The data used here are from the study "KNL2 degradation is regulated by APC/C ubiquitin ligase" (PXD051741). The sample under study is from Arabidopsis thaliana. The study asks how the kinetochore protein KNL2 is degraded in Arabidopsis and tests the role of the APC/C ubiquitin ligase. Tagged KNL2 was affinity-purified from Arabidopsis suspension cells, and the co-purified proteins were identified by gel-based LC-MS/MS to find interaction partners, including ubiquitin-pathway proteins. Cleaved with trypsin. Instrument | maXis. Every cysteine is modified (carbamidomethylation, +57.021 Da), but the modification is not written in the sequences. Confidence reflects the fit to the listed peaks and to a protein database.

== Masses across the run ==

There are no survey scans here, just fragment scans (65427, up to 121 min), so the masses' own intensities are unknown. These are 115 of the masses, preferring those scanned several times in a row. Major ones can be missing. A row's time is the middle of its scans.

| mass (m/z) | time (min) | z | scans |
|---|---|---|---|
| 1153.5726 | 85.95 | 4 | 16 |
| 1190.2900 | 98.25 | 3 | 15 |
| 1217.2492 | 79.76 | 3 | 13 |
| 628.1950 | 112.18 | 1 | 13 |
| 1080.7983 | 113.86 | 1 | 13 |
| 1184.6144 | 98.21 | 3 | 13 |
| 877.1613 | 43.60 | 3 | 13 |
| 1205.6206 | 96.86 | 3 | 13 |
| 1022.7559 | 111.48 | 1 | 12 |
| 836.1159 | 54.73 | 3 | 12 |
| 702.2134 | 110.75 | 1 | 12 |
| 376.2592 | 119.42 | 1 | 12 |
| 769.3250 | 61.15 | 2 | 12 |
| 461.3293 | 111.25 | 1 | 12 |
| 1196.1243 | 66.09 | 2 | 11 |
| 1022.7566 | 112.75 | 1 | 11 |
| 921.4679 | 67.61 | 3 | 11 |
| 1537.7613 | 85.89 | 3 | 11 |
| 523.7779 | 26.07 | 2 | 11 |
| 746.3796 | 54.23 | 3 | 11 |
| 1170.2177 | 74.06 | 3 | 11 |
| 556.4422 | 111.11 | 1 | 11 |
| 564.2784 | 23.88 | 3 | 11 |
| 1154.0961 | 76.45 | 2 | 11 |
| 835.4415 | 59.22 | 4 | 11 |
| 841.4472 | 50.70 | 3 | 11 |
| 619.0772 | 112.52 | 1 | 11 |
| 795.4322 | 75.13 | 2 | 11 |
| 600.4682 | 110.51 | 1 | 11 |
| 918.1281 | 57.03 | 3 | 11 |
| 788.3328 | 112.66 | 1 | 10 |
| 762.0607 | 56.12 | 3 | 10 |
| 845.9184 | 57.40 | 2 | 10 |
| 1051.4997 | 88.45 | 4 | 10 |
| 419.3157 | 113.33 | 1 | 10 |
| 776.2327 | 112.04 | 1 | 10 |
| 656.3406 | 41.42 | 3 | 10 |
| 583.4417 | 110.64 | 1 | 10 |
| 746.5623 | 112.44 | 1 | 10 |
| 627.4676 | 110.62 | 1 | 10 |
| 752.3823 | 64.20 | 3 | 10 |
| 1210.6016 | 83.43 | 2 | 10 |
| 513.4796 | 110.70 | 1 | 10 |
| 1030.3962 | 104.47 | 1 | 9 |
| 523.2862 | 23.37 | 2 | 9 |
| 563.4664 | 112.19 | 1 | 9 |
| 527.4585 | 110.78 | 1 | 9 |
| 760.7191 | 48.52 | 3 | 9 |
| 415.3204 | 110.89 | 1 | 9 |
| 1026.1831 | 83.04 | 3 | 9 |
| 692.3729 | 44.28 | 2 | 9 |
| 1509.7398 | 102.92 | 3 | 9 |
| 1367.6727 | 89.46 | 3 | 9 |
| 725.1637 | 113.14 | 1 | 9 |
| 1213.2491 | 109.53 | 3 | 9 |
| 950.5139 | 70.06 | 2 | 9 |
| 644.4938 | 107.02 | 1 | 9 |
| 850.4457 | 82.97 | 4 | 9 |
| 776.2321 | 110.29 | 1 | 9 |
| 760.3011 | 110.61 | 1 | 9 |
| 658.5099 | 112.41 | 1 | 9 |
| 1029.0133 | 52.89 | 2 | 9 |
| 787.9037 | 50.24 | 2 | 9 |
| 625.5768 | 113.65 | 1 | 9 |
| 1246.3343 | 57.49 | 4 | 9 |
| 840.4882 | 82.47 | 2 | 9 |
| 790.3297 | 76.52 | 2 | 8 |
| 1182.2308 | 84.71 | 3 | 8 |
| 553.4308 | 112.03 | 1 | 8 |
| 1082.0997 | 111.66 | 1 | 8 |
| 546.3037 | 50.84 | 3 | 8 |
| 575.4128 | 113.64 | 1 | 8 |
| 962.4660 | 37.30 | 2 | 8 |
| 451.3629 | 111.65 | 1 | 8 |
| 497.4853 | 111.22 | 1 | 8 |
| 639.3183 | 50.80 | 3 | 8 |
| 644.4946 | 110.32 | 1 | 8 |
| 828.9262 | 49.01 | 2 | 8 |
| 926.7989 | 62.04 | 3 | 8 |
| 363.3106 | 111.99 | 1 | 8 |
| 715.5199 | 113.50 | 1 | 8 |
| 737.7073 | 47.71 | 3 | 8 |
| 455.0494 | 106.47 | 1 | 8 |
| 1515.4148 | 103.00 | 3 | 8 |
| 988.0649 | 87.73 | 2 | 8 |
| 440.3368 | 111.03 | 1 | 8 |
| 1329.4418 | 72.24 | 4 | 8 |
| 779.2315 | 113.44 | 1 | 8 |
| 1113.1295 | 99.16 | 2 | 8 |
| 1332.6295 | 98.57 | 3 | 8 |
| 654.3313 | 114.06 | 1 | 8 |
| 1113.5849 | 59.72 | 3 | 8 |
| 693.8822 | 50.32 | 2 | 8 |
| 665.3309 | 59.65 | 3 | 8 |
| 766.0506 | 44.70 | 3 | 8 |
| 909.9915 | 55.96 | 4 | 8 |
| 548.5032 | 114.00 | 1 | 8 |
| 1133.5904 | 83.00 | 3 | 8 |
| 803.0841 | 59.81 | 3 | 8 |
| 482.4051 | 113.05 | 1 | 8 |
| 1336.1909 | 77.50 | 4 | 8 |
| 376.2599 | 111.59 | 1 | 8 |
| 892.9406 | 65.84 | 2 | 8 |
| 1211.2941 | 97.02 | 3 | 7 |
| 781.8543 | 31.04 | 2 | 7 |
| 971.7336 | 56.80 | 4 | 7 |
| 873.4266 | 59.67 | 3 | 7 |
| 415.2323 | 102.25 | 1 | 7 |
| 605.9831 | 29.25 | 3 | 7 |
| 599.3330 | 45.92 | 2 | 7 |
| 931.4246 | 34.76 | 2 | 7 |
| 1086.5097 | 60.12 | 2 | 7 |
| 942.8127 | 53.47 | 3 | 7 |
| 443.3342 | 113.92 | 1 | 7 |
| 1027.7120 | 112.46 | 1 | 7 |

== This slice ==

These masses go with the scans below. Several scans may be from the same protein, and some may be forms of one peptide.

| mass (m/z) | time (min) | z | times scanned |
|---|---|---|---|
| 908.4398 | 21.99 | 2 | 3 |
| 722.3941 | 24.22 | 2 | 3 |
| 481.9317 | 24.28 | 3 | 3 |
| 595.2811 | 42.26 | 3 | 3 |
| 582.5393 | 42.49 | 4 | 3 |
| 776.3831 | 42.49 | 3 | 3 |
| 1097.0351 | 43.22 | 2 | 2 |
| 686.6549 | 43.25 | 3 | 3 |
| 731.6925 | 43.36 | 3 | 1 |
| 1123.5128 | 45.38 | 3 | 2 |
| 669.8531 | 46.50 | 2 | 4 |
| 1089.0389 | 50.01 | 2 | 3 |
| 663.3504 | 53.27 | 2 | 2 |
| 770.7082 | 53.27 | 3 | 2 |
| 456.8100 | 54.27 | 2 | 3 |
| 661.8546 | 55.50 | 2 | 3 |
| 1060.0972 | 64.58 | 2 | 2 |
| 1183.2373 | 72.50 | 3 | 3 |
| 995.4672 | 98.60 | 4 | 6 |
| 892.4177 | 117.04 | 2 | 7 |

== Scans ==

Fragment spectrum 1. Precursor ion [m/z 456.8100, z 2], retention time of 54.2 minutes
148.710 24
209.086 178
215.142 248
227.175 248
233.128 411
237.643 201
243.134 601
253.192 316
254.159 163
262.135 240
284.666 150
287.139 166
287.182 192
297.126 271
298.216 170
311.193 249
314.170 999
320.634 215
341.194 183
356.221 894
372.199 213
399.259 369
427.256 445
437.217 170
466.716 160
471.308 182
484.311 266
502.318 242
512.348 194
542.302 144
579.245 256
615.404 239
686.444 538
Labelled peaks: no ion series assigned
Proposed peptide: none found

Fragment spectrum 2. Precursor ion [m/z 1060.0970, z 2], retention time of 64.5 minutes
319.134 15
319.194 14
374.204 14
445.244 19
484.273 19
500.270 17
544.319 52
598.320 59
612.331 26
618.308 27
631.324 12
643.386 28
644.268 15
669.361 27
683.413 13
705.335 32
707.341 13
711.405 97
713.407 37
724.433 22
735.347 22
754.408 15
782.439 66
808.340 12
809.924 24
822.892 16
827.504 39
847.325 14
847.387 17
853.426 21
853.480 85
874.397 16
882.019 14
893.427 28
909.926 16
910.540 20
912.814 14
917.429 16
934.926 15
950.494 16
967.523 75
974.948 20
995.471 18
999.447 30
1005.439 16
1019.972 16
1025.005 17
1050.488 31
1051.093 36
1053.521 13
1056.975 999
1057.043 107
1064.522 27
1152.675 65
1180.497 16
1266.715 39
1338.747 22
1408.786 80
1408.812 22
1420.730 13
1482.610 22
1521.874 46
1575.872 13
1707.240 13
Labelled peaks: 484.273 = int EQLI, 544.319 = y5+, 598.320 = b6+, 643.386 = y6+, 683.413 = a7+, 711.405 = b7+, 782.439 = b8+, 827.504 = y8+, 853.480 = b9+, 882.019 = y17++, 950.494 = b10-NH3+, 967.523 = b10+, 1051.093 = prec-H2O++, 1152.675 = y11+, 1266.715 = y12+, 1408.786 = y14+, 1521.874 = y15+, 1575.872 = b16+
Proposed peptide: AVGEQLIAANPVELAVGNVVR - high, 90%
Source protein: hypothetical protein (AT9943_LOCUS10370, A0A7G2EKQ1)

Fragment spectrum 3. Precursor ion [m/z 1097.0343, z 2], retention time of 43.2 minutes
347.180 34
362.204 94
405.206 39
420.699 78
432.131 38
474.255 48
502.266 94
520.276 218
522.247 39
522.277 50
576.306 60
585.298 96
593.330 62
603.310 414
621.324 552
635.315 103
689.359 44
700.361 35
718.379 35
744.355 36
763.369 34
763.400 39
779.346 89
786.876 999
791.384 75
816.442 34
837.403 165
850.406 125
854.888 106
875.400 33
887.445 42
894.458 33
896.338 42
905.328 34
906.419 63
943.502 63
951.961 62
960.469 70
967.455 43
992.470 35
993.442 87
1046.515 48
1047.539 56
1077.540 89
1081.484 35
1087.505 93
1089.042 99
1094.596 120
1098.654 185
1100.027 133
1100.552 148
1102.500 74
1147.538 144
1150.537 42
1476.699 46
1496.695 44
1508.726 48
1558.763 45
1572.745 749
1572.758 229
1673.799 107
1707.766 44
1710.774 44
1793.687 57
Labelled peaks: 362.204 = y3+, 502.266 = b5-H2O+, 520.276 = b5+, 593.330 = a6+, 603.310 = b6-H2O+, 621.324 = b6+, 635.315 = y5+, 700.361 = b7-H2O+, 718.379 = b7+, 763.369 = y6+, 786.876 = y14++, 837.403 = y15++, 850.406 = y7+, 951.961 = y17-NH3++, 960.469 = y17++, 1046.515 = y9+, 1147.538 = b11+, 1558.763 = b15+, 1572.745 = y14+, 1673.799 = y15+
Proposed peptide: SSVFVTPPQGM[Oxidation]PVSQSWSQK - very high, 99%
Source protein: Coatomer subunit alpha-1 (At1g62020, Q94A40)

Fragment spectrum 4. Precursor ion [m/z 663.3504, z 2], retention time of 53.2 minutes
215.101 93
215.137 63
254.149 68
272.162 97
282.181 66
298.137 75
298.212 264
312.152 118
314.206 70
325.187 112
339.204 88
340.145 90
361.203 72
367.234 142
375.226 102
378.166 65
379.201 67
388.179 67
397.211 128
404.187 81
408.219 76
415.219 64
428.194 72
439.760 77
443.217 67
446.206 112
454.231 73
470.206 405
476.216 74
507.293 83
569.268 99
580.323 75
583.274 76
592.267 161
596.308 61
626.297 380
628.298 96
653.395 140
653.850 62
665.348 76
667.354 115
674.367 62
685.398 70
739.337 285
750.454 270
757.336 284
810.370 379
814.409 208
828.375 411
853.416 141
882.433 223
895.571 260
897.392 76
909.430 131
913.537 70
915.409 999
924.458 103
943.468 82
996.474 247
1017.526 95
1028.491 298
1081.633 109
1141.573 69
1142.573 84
Labelled peaks: 254.149 = int LSA-H2O, 272.162 = int LSA, 298.212 = b3+, 314.206 = int LLS, 470.206 = y3+, 569.268 = y4+, 626.297 = y5+, 757.336 = y6+, 828.375 = y7+, 897.392 = y8-H2O+, 915.409 = y8+, 1028.491 = y9+, 1141.573 = y10+, 1142.573 = y10+ 13C
Proposed peptide: LALLSAMGVCYK - very high, 99%
Source protein: Coatomer subunit alpha-1 (At1g62020, Q94A40)

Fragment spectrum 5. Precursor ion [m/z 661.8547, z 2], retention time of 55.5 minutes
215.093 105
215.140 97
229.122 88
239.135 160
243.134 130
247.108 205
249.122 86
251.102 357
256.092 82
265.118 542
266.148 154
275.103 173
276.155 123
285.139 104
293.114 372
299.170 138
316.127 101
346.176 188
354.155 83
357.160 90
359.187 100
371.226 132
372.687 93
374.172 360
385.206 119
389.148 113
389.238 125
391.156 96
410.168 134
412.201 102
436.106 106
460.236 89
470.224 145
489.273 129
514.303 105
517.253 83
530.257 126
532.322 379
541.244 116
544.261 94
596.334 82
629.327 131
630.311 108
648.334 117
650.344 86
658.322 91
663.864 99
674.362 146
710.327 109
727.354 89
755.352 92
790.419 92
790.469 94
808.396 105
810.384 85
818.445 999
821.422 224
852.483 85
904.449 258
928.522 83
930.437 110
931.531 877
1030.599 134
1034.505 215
Labelled peaks: 265.118 = a2+, 275.103 = b2-H2O+, 293.114 = b2+, 299.170 = int GLQ, 371.226 = y3-H2O+, 374.172 = b3-H2O+, 389.148 = int QME, 389.238 = y3+, 648.334 = y5+, 818.445 = y7+, 931.531 = y8+, 1030.599 = y9+
Proposed peptide: EYVLGLQMELK - very high, 99%
Source protein: Coatomer subunit alpha-1 (At1g62020, Q94A40)

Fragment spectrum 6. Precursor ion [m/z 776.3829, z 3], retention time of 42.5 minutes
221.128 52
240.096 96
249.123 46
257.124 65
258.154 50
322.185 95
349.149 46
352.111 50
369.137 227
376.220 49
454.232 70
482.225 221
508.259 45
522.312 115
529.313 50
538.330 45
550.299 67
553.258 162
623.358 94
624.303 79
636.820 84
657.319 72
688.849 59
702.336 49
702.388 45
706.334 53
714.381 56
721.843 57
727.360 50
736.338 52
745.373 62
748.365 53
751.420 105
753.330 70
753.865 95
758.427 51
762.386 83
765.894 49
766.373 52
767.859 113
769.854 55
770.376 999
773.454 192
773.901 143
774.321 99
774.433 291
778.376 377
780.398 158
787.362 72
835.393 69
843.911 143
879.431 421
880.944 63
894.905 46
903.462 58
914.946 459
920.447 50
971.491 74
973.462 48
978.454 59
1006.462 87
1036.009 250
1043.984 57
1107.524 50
Labelled peaks: 221.128 = int FT-CO, 240.096 = b2-NH3+, 249.123 = int FT, 257.124 = b2+, 369.137 = b3-NH3+, 482.225 = b4-NH3+, 522.312 = y4+, 553.258 = b5-NH3+, 623.358 = y5+, 624.303 = b6-NH3+, 688.849 = y11++, 751.420 = y6+, 753.865 = y12-NH3++, 762.386 = y12++, 770.376 = prec-H2O+++, 787.362 = b7-NH3+, 835.393 = y13-NH3++, 843.911 = y13++, 879.431 = y14++, 894.905 = b15-NH3++, 914.946 = y15++, 971.491 = y16++, 1036.009 = y17++
Proposed peptide: QQELAAYFTHCNLQTPHLR - very high, 99%
Source protein: Coatomer subunit alpha-1 (At1g62020, Q94A40)

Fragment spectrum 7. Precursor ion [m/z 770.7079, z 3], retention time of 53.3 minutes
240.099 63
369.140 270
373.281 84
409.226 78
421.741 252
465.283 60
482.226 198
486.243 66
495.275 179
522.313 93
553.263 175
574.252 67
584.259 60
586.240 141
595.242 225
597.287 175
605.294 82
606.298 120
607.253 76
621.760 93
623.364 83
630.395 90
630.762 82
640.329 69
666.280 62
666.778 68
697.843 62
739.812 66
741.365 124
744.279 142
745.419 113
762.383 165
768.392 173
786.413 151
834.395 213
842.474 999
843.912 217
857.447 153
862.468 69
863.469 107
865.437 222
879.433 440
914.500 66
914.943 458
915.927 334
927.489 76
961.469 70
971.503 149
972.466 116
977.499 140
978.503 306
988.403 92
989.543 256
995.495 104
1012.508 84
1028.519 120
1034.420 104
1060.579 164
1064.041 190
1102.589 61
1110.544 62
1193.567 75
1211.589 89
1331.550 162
Against scan 6, the neutral mass is about 17.02 Da lighter. Shared peaks include scan 6's y4+, y5+, y12++, y13++, y14++, y15++ and y16++. Shifted by that mass: that scan's b2+ to 240.099.
Labelled peaks: 240.099 = b2+, 369.140 = b3+, 482.226 = b4+, 522.313 = y4+, 553.263 = b5+, 606.298 = b6-H2O+, 623.364 = y5+, 666.778 = b11++, 762.383 = y12++, 843.912 = y13++, 879.433 = y14++, 914.943 = y15++, 971.503 = y16++
Proposed peptide: [Gln->pyro-Glu]-QQELAAYFTHCNLQTPHLR - very high, 99%
Source protein: Coatomer subunit alpha-1 (At1g62020, Q94A40)

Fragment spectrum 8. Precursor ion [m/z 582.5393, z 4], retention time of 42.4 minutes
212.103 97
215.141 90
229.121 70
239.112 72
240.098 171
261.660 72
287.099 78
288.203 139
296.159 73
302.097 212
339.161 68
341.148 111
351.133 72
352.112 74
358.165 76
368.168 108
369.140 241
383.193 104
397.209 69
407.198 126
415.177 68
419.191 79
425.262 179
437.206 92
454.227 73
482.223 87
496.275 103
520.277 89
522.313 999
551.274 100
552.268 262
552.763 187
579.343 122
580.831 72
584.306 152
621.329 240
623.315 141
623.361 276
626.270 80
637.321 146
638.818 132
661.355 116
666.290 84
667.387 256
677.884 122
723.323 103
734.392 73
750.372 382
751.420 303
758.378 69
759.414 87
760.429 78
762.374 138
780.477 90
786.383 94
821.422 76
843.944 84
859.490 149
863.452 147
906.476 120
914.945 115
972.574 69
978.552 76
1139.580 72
Same neutral mass as scan 6, at another charge and at about the same time. The peaks in common include scan 6's y4+, y5+, y6+, y12++ and y15++.
Labelled peaks: 239.112 = b2-H2O+, 240.098 = b2-NH3+, 261.660 = y4++, 288.203 = y2+, 369.140 = b3-NH3+, 425.262 = y3+, 482.223 = b4-NH3+, 522.313 = y4+, 623.315 = b6-H2O+, 623.361 = y5+, 666.290 = b11-H2O++, 734.392 = y6-NH3+, 751.420 = y6+, 762.374 = y12++, 786.383 = b7-H2O+, 914.945 = y15++, 978.552 = y8+
Proposed peptide: QQELAAYFTHCNLQTPHLR - high, 90%
Source protein: Coatomer subunit alpha-1 (At1g62020, Q94A40)

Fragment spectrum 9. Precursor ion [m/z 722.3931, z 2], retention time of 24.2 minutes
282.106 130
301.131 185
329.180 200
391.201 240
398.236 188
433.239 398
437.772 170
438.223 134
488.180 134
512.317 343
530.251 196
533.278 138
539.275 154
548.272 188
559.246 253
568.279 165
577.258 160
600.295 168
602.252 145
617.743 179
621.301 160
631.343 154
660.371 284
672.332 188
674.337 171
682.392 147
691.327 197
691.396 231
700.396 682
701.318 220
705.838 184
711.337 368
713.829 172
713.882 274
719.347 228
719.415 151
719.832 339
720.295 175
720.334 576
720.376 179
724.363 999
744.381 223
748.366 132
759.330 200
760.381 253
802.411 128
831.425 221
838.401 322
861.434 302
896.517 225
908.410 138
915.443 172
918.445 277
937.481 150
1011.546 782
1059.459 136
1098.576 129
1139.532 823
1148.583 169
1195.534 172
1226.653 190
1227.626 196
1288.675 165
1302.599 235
Labelled peaks: 329.180 = y3-NH3+, 433.239 = y4+, 512.317 = b4+, 530.251 = y5-H2O+, 548.272 = y5+, 682.392 = b6-H2O+, 700.396 = b6+, 713.882 = prec-NH3++, 744.381 = y7+, 831.425 = y8+, 896.517 = b8+, 915.443 = y9-NH3+, 1011.546 = b9+, 1098.576 = b10+
Proposed peptide: RLLETSPVDSQAK - very high, 99%
Source protein: Coatomer subunit alpha-1 (At1g62020, Q94A40)

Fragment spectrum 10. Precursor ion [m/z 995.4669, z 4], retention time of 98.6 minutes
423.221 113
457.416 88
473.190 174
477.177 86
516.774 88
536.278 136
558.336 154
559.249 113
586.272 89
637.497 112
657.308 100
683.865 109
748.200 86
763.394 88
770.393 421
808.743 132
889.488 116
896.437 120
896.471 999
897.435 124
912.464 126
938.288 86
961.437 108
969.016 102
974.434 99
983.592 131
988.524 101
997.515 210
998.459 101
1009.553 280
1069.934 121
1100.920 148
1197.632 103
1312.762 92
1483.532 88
Labelled peaks: 473.190 = b4+, 586.272 = b5+, 770.393 = b7+, 896.471 = y8+, 912.464 = b9+, 1009.553 = y9+
Proposed peptide: DIEDILAAAEAGEEENDEEGGWGLEDLVLPPELDTPK - low, 60%
Source protein: Coatomer subunit alpha-1 (At1g62020, Q94A40), if the peptide is right

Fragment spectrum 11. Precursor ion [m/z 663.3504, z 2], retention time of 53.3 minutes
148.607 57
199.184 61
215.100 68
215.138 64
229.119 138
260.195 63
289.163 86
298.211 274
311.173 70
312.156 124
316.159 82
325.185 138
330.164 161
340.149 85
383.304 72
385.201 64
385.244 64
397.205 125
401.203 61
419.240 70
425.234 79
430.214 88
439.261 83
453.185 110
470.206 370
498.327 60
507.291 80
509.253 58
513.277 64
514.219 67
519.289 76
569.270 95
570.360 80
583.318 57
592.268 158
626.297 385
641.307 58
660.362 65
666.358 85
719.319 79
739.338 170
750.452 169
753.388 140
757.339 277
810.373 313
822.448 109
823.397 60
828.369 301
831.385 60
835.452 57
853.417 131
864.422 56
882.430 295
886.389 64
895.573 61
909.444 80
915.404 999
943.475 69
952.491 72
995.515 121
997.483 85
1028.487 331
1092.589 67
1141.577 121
The same precursor as scan 4 and at about the same time. Recurring here: that scan's y3+, y4+, y5+, y6+, y7+, y8+, y9+ and y10+.
Labelled peaks: 298.211 = b3+, 385.244 = int ALLS, 453.185 = y3-NH3+, 470.206 = y3+, 498.327 = b5+, 569.270 = y4+, 626.297 = y5+, 757.339 = y6+, 828.369 = y7+, 915.404 = y8+, 1028.487 = y9+, 1141.577 = y10+
Proposed peptide: LALLSAMGVCYK - very high, 99%
Source protein: Coatomer subunit alpha-1 (At1g62020, Q94A40)

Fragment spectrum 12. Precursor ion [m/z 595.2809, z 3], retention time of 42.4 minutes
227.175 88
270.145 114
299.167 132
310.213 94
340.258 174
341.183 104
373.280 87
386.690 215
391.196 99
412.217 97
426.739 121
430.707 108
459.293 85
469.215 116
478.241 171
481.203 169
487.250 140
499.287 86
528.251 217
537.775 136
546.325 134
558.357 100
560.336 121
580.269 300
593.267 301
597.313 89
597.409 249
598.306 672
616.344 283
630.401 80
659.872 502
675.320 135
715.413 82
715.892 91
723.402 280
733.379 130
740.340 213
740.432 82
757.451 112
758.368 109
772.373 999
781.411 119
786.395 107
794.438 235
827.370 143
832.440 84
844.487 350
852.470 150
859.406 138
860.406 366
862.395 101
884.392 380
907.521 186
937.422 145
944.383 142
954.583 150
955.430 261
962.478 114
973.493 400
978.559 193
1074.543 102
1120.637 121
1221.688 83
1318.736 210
Labelled peaks: 270.145 = b3-H2O+, 341.183 = b4-H2O+, 412.217 = b5-H2O+, 469.215 = y9-H2O++, 478.241 = y4+, 593.267 = y5+, 740.340 = y6+, 758.368 = b8+, 827.370 = y7+, 884.392 = y8+, 937.422 = y9-H2O+, 955.430 = y9+
Proposed peptide: SSLAAEQAAAGSFDTAMR - high, 90%
Source protein: Coatomer subunit alpha-1 (At1g62020, Q94A40) (or a close relative)
Apparently also in the isolation window: DDLSQAVLQAK, 2+, precursor 594.32. Ions: 459.293 = y4+, 558.357 = y5+, 757.451 = y7+, 844.487 = y8+

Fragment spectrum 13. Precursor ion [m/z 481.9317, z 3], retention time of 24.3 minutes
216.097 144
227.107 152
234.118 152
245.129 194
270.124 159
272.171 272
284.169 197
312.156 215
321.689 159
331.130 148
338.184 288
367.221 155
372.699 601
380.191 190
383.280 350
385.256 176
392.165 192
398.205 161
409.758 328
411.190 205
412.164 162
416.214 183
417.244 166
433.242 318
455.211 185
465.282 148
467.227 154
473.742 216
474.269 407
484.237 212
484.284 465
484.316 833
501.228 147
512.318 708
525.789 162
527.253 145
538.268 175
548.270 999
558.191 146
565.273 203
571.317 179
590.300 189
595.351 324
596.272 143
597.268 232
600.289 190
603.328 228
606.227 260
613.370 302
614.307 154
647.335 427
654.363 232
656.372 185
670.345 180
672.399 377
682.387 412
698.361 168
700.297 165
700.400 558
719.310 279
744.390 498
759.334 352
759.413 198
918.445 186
Same neutral mass as scan 9, at another charge and at about the same time. Recurring here: scan 9's b4+, b6+, y4+, y5+ and y7+.
Labelled peaks: 312.156 = int PVD, 372.699 = y7++, 383.280 = b3+, 416.214 = y8++, 433.242 = y4+, 512.318 = b4+, 548.270 = y5+, 595.351 = b5-H2O+, 613.370 = b5+, 647.335 = y6+, 682.387 = b6-H2O+, 700.400 = b6+, 744.390 = y7+
Proposed peptide: RLLETSPVDSQAK - very high, 99%
Source protein: Coatomer subunit alpha-1 (At1g62020, Q94A40)

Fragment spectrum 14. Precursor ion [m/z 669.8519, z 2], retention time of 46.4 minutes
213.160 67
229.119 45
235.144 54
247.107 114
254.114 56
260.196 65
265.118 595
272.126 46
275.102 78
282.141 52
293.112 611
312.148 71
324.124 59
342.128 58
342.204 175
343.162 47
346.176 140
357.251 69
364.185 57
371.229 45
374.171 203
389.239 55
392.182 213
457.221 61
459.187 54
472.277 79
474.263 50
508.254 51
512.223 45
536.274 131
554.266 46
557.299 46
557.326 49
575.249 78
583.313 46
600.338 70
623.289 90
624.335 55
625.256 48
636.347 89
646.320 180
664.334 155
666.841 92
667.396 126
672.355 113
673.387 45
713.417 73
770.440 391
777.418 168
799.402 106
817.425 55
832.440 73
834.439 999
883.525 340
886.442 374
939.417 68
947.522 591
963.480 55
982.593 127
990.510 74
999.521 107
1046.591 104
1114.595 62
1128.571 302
Relative to scan 5, this peptide measures about 15.99 Da heavier. Shared peaks include scan 5's b2+ and y3+. Moved by the same mass: that scan's y5+ to 664.334, y7+ to 834.439, y8+ to 947.522, y9+ to 1046.591.
Labelled peaks: 213.160 = int VL, 260.196 = y2+, 265.118 = a2+, 275.102 = b2-H2O+, 293.112 = b2+, 364.185 = a3+, 371.229 = y3-H2O+, 374.171 = b3-H2O+, 389.239 = y3+, 392.182 = b3+, 472.277 = y4-CH4SO+, 474.263 = y8++, 536.274 = y4+, 600.338 = y5-CH4SO+, 646.320 = y5-H2O+, 664.334 = y5+, 713.417 = y6-CH4SO+, 770.440 = y7-CH4SO+, 777.418 = y6+, 834.439 = y7+, 883.525 = y8-CH4SO+, 947.522 = y8+, 982.593 = y9-CH4SO+, 1046.591 = y9+
Proposed peptide: EYVLGLQM[Oxidation]ELK - very high, 99%
Source protein: Coatomer subunit alpha-1 (At1g62020, Q94A40)

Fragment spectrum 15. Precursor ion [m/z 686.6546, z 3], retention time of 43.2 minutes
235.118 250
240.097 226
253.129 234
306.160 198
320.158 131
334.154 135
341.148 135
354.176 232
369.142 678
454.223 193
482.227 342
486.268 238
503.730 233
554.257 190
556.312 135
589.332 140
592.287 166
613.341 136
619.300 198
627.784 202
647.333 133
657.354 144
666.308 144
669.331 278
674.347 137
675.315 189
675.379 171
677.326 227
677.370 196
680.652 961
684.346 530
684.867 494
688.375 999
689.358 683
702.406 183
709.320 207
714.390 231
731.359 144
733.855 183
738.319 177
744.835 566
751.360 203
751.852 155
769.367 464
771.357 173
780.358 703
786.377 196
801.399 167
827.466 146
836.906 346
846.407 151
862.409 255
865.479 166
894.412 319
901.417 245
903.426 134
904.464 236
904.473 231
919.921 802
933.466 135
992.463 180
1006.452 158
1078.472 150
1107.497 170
Compared with scan 6, this peptide measures about 269.18 Da lighter. Shifted by that mass, divided by the ion's charge: that scan's y4+ to 253.129 (y2+ here), y5+ to 354.176 (y3+ here), y6+ to 482.227 (y4+ here), y11++ to 554.257 (y9++ here), y12++ to 627.784 (y10++ here).
Labelled peaks: 235.118 = y2-H2O+, 240.097 = b2-NH3+, 253.129 = y2+, 354.176 = y3+, 369.142 = b3-NH3+, 482.227 = y4+, 503.730 = y8++, 554.257 = y9++, 627.784 = y10++, 666.308 = b11-H2O++, 680.652 = prec-H2O+++, 709.320 = y11++, 744.835 = y12++, 771.357 = y13-H2O++, 780.358 = y13++, 786.377 = b7-H2O+, 836.906 = y14++, 894.412 = b15-H2O++, 901.417 = y15++, 903.426 = b15++, 1006.452 = y8+, 1107.497 = y9+
Proposed peptide: QQELAAYFTHCNLQTPH - very high, 99%
Source protein: Coatomer subunit alpha-1 (At1g62020, Q94A40)

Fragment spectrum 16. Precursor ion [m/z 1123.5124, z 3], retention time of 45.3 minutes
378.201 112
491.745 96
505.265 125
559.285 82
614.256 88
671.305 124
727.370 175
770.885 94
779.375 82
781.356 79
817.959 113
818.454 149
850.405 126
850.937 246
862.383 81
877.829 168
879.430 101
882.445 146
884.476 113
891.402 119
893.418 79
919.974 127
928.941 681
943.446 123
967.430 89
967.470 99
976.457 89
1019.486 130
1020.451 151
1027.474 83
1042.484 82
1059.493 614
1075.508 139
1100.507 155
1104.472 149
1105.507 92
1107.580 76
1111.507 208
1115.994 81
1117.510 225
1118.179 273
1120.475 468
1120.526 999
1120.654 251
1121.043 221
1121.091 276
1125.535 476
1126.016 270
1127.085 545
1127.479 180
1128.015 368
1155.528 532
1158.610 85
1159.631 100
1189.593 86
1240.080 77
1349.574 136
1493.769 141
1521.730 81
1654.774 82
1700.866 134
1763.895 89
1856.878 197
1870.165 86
Labelled peaks: 505.265 = y4+, 779.375 = b15++, 891.402 = y7+, 893.418 = b17++, 1042.484 = b10-NH3+, 1059.493 = b10+, 1117.510 = prec-H2O+++, 1155.528 = y20++, 1240.080 = y22-NH3++, 1349.574 = y11+, 1654.774 = b16-H2O+
Proposed peptide: QGESDKIDSVPSNVTDISFNSEQQEEQTEK - low, 60%
Source protein: NAB domain-containing protein (C24_LOCUS8489, A0A5S9X086), if the peptide is right

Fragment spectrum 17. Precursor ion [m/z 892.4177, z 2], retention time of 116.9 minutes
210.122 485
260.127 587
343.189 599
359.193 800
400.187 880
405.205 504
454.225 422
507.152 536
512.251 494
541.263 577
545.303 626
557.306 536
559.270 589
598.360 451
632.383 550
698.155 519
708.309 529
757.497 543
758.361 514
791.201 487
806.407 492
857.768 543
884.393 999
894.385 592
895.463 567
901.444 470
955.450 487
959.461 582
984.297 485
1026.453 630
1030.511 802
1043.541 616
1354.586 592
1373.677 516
Labelled peaks: 359.193 = b4+, 541.263 = b6-H2O+, 559.270 = b6+, 758.361 = b8+, 884.393 = y8+, 1026.453 = y10+, 1354.586 = y13+
Proposed peptide: SSLAAEQAAAGSFDTAMR - high, 90%
Source protein: Coatomer subunit alpha-1 (At1g62020, Q94A40) (or a close relative)

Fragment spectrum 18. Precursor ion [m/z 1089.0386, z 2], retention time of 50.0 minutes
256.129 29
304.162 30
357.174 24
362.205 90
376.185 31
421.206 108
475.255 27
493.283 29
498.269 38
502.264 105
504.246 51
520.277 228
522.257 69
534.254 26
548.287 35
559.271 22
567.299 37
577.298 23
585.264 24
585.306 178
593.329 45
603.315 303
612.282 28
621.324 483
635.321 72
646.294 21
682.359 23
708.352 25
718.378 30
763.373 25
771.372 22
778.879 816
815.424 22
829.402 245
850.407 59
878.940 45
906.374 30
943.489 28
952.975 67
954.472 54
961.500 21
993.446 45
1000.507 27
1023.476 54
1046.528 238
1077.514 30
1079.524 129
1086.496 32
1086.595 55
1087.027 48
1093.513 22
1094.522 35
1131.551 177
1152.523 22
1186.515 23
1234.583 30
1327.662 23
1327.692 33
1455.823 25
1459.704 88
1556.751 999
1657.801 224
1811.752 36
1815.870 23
Against scan 3, this peptide measures about 15.99 Da lighter. Recurring here: that scan's b5+, b6+, b7+, y3+, y5+, y6+, y7+ and y9+. Shifted by that mass, divided by the ion's charge: scan 3's b11+ to 1131.551, y14+ to 1556.751, y14++ to 778.879, y15+ to 1657.801, y15++ to 829.402.
Labelled peaks: 256.129 = b3-H2O+, 362.205 = y3+, 421.206 = b4+, 502.264 = b5-H2O+, 520.277 = b5+, 548.287 = y4+, 593.329 = a6+, 603.315 = b6-H2O+, 621.324 = b6+, 635.321 = y5+, 718.378 = b7+, 763.373 = y6+, 778.879 = y14++, 815.424 = b8+, 829.402 = y15++, 850.407 = y7+, 878.940 = y16++, 943.489 = b9+, 1000.507 = b10+, 1046.528 = y9+, 1131.551 = b11+, 1234.583 = y11+, 1327.662 = b13+, 1459.704 = y13+, 1556.751 = y14+, 1657.801 = y15+, 1815.870 = b17+
Proposed peptide: SSVFVTPPQGMPVSQSWSQK - very high, 99%
Source protein: Coatomer subunit alpha-1 (At1g62020, Q94A40)

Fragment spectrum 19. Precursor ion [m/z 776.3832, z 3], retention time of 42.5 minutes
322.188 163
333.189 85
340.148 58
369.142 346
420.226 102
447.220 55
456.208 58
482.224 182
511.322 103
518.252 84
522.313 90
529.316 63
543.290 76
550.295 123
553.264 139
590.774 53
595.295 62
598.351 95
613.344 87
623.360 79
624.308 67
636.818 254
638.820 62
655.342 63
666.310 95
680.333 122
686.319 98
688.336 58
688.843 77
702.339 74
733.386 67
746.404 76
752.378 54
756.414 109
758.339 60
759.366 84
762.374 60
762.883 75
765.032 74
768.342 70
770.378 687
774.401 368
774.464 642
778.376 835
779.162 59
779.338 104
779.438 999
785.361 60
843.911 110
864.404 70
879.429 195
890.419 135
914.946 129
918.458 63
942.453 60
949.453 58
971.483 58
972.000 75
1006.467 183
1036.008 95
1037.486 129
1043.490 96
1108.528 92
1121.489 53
The same neutral mass as scan 8, in a different charge state and at about the same time. Recurring here: scan 8's y4+, y5+, y12++ and y15++.
Labelled peaks: 369.142 = b3-NH3+, 482.224 = b4-NH3+, 522.313 = y4+, 553.264 = b5-NH3+, 623.360 = y5+, 680.333 = y11-NH3++, 688.843 = y11++, 762.374 = y12++, 762.883 = y12++ 13C, 770.378 = prec-H2O+++, 843.911 = y13++, 879.429 = y14++, 914.946 = y15++, 971.483 = y16++, 1036.008 = y17++
Proposed peptide: QQELAAYFTHCNLQTPHLR - very high, 99%
Source protein: Coatomer subunit alpha-1 (At1g62020, Q94A40)

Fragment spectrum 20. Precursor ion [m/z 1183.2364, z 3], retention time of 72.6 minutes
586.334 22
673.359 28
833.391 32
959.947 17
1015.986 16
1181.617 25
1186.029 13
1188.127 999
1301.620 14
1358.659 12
Labelled peaks: 586.334 = y5+, 673.359 = y6+, 833.391 = y7+
Proposed peptide: FVPNQEGNICTVCDLAVIGADASGLLCSPSQVR - low, 60%
Source protein: Coatomer subunit alpha-1 (At1g62020, Q94A40), if the peptide is right

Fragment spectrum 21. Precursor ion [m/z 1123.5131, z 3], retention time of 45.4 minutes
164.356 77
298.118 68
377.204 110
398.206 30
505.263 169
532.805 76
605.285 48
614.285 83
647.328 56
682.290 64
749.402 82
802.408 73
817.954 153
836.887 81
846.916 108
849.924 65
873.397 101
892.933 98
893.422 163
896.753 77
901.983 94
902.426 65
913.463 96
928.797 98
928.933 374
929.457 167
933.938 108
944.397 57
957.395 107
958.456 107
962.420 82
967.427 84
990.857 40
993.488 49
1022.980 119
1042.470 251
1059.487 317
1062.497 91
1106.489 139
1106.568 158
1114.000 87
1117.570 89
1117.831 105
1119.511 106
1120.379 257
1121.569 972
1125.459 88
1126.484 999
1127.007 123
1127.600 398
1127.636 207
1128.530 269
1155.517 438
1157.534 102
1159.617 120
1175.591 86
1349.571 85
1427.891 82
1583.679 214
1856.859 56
Labelled peaks: 377.204 = y3+, 398.206 = int VPSN, 505.263 = y4+, 836.887 = b16++, 873.397 = b8+, 893.422 = b17++, 1042.470 = b10-NH3+, 1059.487 = b10+, 1117.831 = prec-NH3+++, 1155.517 = y20++, 1349.571 = y11+, 1583.679 = y13+
Proposed peptide: QGESDKIDSVPSNVTDISFNSEQQEEQTEK - low, 60%
Source protein: NAB domain-containing protein (C24_LOCUS8489, A0A5S9X086), if the peptide is right

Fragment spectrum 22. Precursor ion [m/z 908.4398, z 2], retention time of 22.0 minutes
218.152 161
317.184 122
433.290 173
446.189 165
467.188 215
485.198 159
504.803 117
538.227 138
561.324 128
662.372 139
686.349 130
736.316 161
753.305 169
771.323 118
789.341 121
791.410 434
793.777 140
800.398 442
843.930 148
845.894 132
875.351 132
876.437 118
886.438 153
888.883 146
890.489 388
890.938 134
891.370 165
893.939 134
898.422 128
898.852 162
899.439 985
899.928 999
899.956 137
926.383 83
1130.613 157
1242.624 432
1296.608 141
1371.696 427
Labelled peaks: 218.152 = y2+, 446.189 = b5+, 485.198 = b6-H2O+, 561.324 = y5+, 662.372 = y6+, 771.323 = b9-H2O+, 789.341 = b9+, 791.410 = y7+, 800.398 = y16++, 843.930 = y17++, 890.489 = y8+, 899.439 = prec-H2O++, 899.928 = prec-NH3++, 926.383 = b10+, 1242.624 = y11+
Proposed peptide: ESTGAGANTHVETETLAK - very high, 99%
Source protein: Vacuolar protein sorting-associated protein 26A (VPS26A, Q9FJD0) (or a close relative)

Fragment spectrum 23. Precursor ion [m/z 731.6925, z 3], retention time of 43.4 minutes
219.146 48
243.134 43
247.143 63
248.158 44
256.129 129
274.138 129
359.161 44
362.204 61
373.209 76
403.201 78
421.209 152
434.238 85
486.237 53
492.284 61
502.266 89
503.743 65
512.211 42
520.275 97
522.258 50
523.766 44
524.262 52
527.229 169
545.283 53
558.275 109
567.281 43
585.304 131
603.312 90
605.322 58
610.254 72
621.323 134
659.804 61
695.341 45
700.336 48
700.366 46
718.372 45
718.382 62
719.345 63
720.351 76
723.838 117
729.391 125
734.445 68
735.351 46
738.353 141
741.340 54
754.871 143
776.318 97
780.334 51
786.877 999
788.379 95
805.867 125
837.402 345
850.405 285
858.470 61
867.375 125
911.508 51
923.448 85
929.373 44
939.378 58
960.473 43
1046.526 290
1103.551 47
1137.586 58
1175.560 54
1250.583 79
Same neutral mass as scan 3, in a different charge state and at about the same time. Recurring here: scan 3's b6+, b7+, y3+, y7+, y9+, y14++, y15++ and y17++.
Labelled peaks: 247.143 = int VF, 256.129 = b3-H2O+, 274.138 = b3+, 362.204 = y3+, 403.201 = b4-H2O+, 421.209 = b4+, 492.284 = a5+, 502.266 = b5-H2O+, 520.275 = b5+, 523.766 = y9++, 524.262 = y9++ 13C, 527.229 = int PPQGM[Oxidation], 603.312 = b6-H2O+, 621.323 = b6+, 700.366 = b7-H2O+, 718.382 = b7+, 738.353 = y13++, 786.877 = y14++, 837.402 = y15++, 850.405 = y7+, 960.473 = y17++, 1046.526 = y9+, 1175.560 = y10-H2O+, 1250.583 = y11+
Proposed peptide: SSVFVTPPQGM[Oxidation]PVSQSWSQK - high, 90%
Source protein: Coatomer subunit alpha-1 (At1g62020, Q94A40)

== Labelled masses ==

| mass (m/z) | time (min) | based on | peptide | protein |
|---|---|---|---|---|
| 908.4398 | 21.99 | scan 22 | ESTGAGANTHVETETLAK | VPS26A (or a close relative) |
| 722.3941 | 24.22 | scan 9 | RLLETSPVDSQAK | At1g62020 |
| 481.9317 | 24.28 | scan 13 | RLLETSPVDSQAK | At1g62020 |
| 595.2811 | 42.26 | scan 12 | SSLAAEQAAAGSFDTAMR | At1g62020 (or a close relative) |
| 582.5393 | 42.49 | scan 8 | QQELAAYFTHCNLQTPHLR | At1g62020 |
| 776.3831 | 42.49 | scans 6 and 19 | QQELAAYFTHCNLQTPHLR | At1g62020 |
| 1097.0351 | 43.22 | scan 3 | SSVFVTPPQGM[Oxidation]PVSQSWSQK | At1g62020 |
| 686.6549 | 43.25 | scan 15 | QQELAAYFTHCNLQTPH | At1g62020 |
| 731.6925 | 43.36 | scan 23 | SSVFVTPPQGM[Oxidation]PVSQSWSQK | At1g62020 |
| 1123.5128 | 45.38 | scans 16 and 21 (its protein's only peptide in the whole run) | QGESDKIDSVPSNVTDISFNSEQQEEQTEK (uncertain) | NAB domain-containing protein (A0A5S9X086), if the peptide is right (rests on one peptide) |
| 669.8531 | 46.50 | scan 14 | EYVLGLQM[Oxidation]ELK | At1g62020 |
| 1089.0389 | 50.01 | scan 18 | SSVFVTPPQGMPVSQSWSQK | At1g62020 |
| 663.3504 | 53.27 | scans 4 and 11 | LALLSAMGVCYK | At1g62020 |
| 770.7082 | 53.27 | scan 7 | [Gln->pyro-Glu]-QQELAAYFTHCNLQTPHLR | At1g62020 |
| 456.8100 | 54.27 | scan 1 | not assigned | - |
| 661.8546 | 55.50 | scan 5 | EYVLGLQMELK | At1g62020 |
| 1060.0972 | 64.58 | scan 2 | AVGEQLIAANPVELAVGNVVR | hypothetical protein (A0A7G2EKQ1) |
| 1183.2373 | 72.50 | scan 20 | FVPNQEGNICTVCDLAVIGADASGLLCSPSQVR (uncertain) | At1g62020, if the peptide is right |
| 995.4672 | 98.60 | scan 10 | DIEDILAAAEAGEEENDEEGGWGLEDLVLPPELDTPK (uncertain) | At1g62020, if the peptide is right |
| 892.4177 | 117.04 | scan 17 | SSLAAEQAAAGSFDTAMR | At1g62020 (or a close relative) |

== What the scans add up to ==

- Scans 3, 4, 5, 6, 7, 8, 9, 11, 12, 13, 14, 15, 17, 18, 19 and 23: 7 peptides of Coatomer subunit alpha-1 (At1g62020, Q94A40). These scans cover residues 898-935, 1055-1065, 1076-1106 and 1119-1131 of its 1216 residues. 1 of the peptides could also come from a close relative. Scans 10 and 20 may belong here too.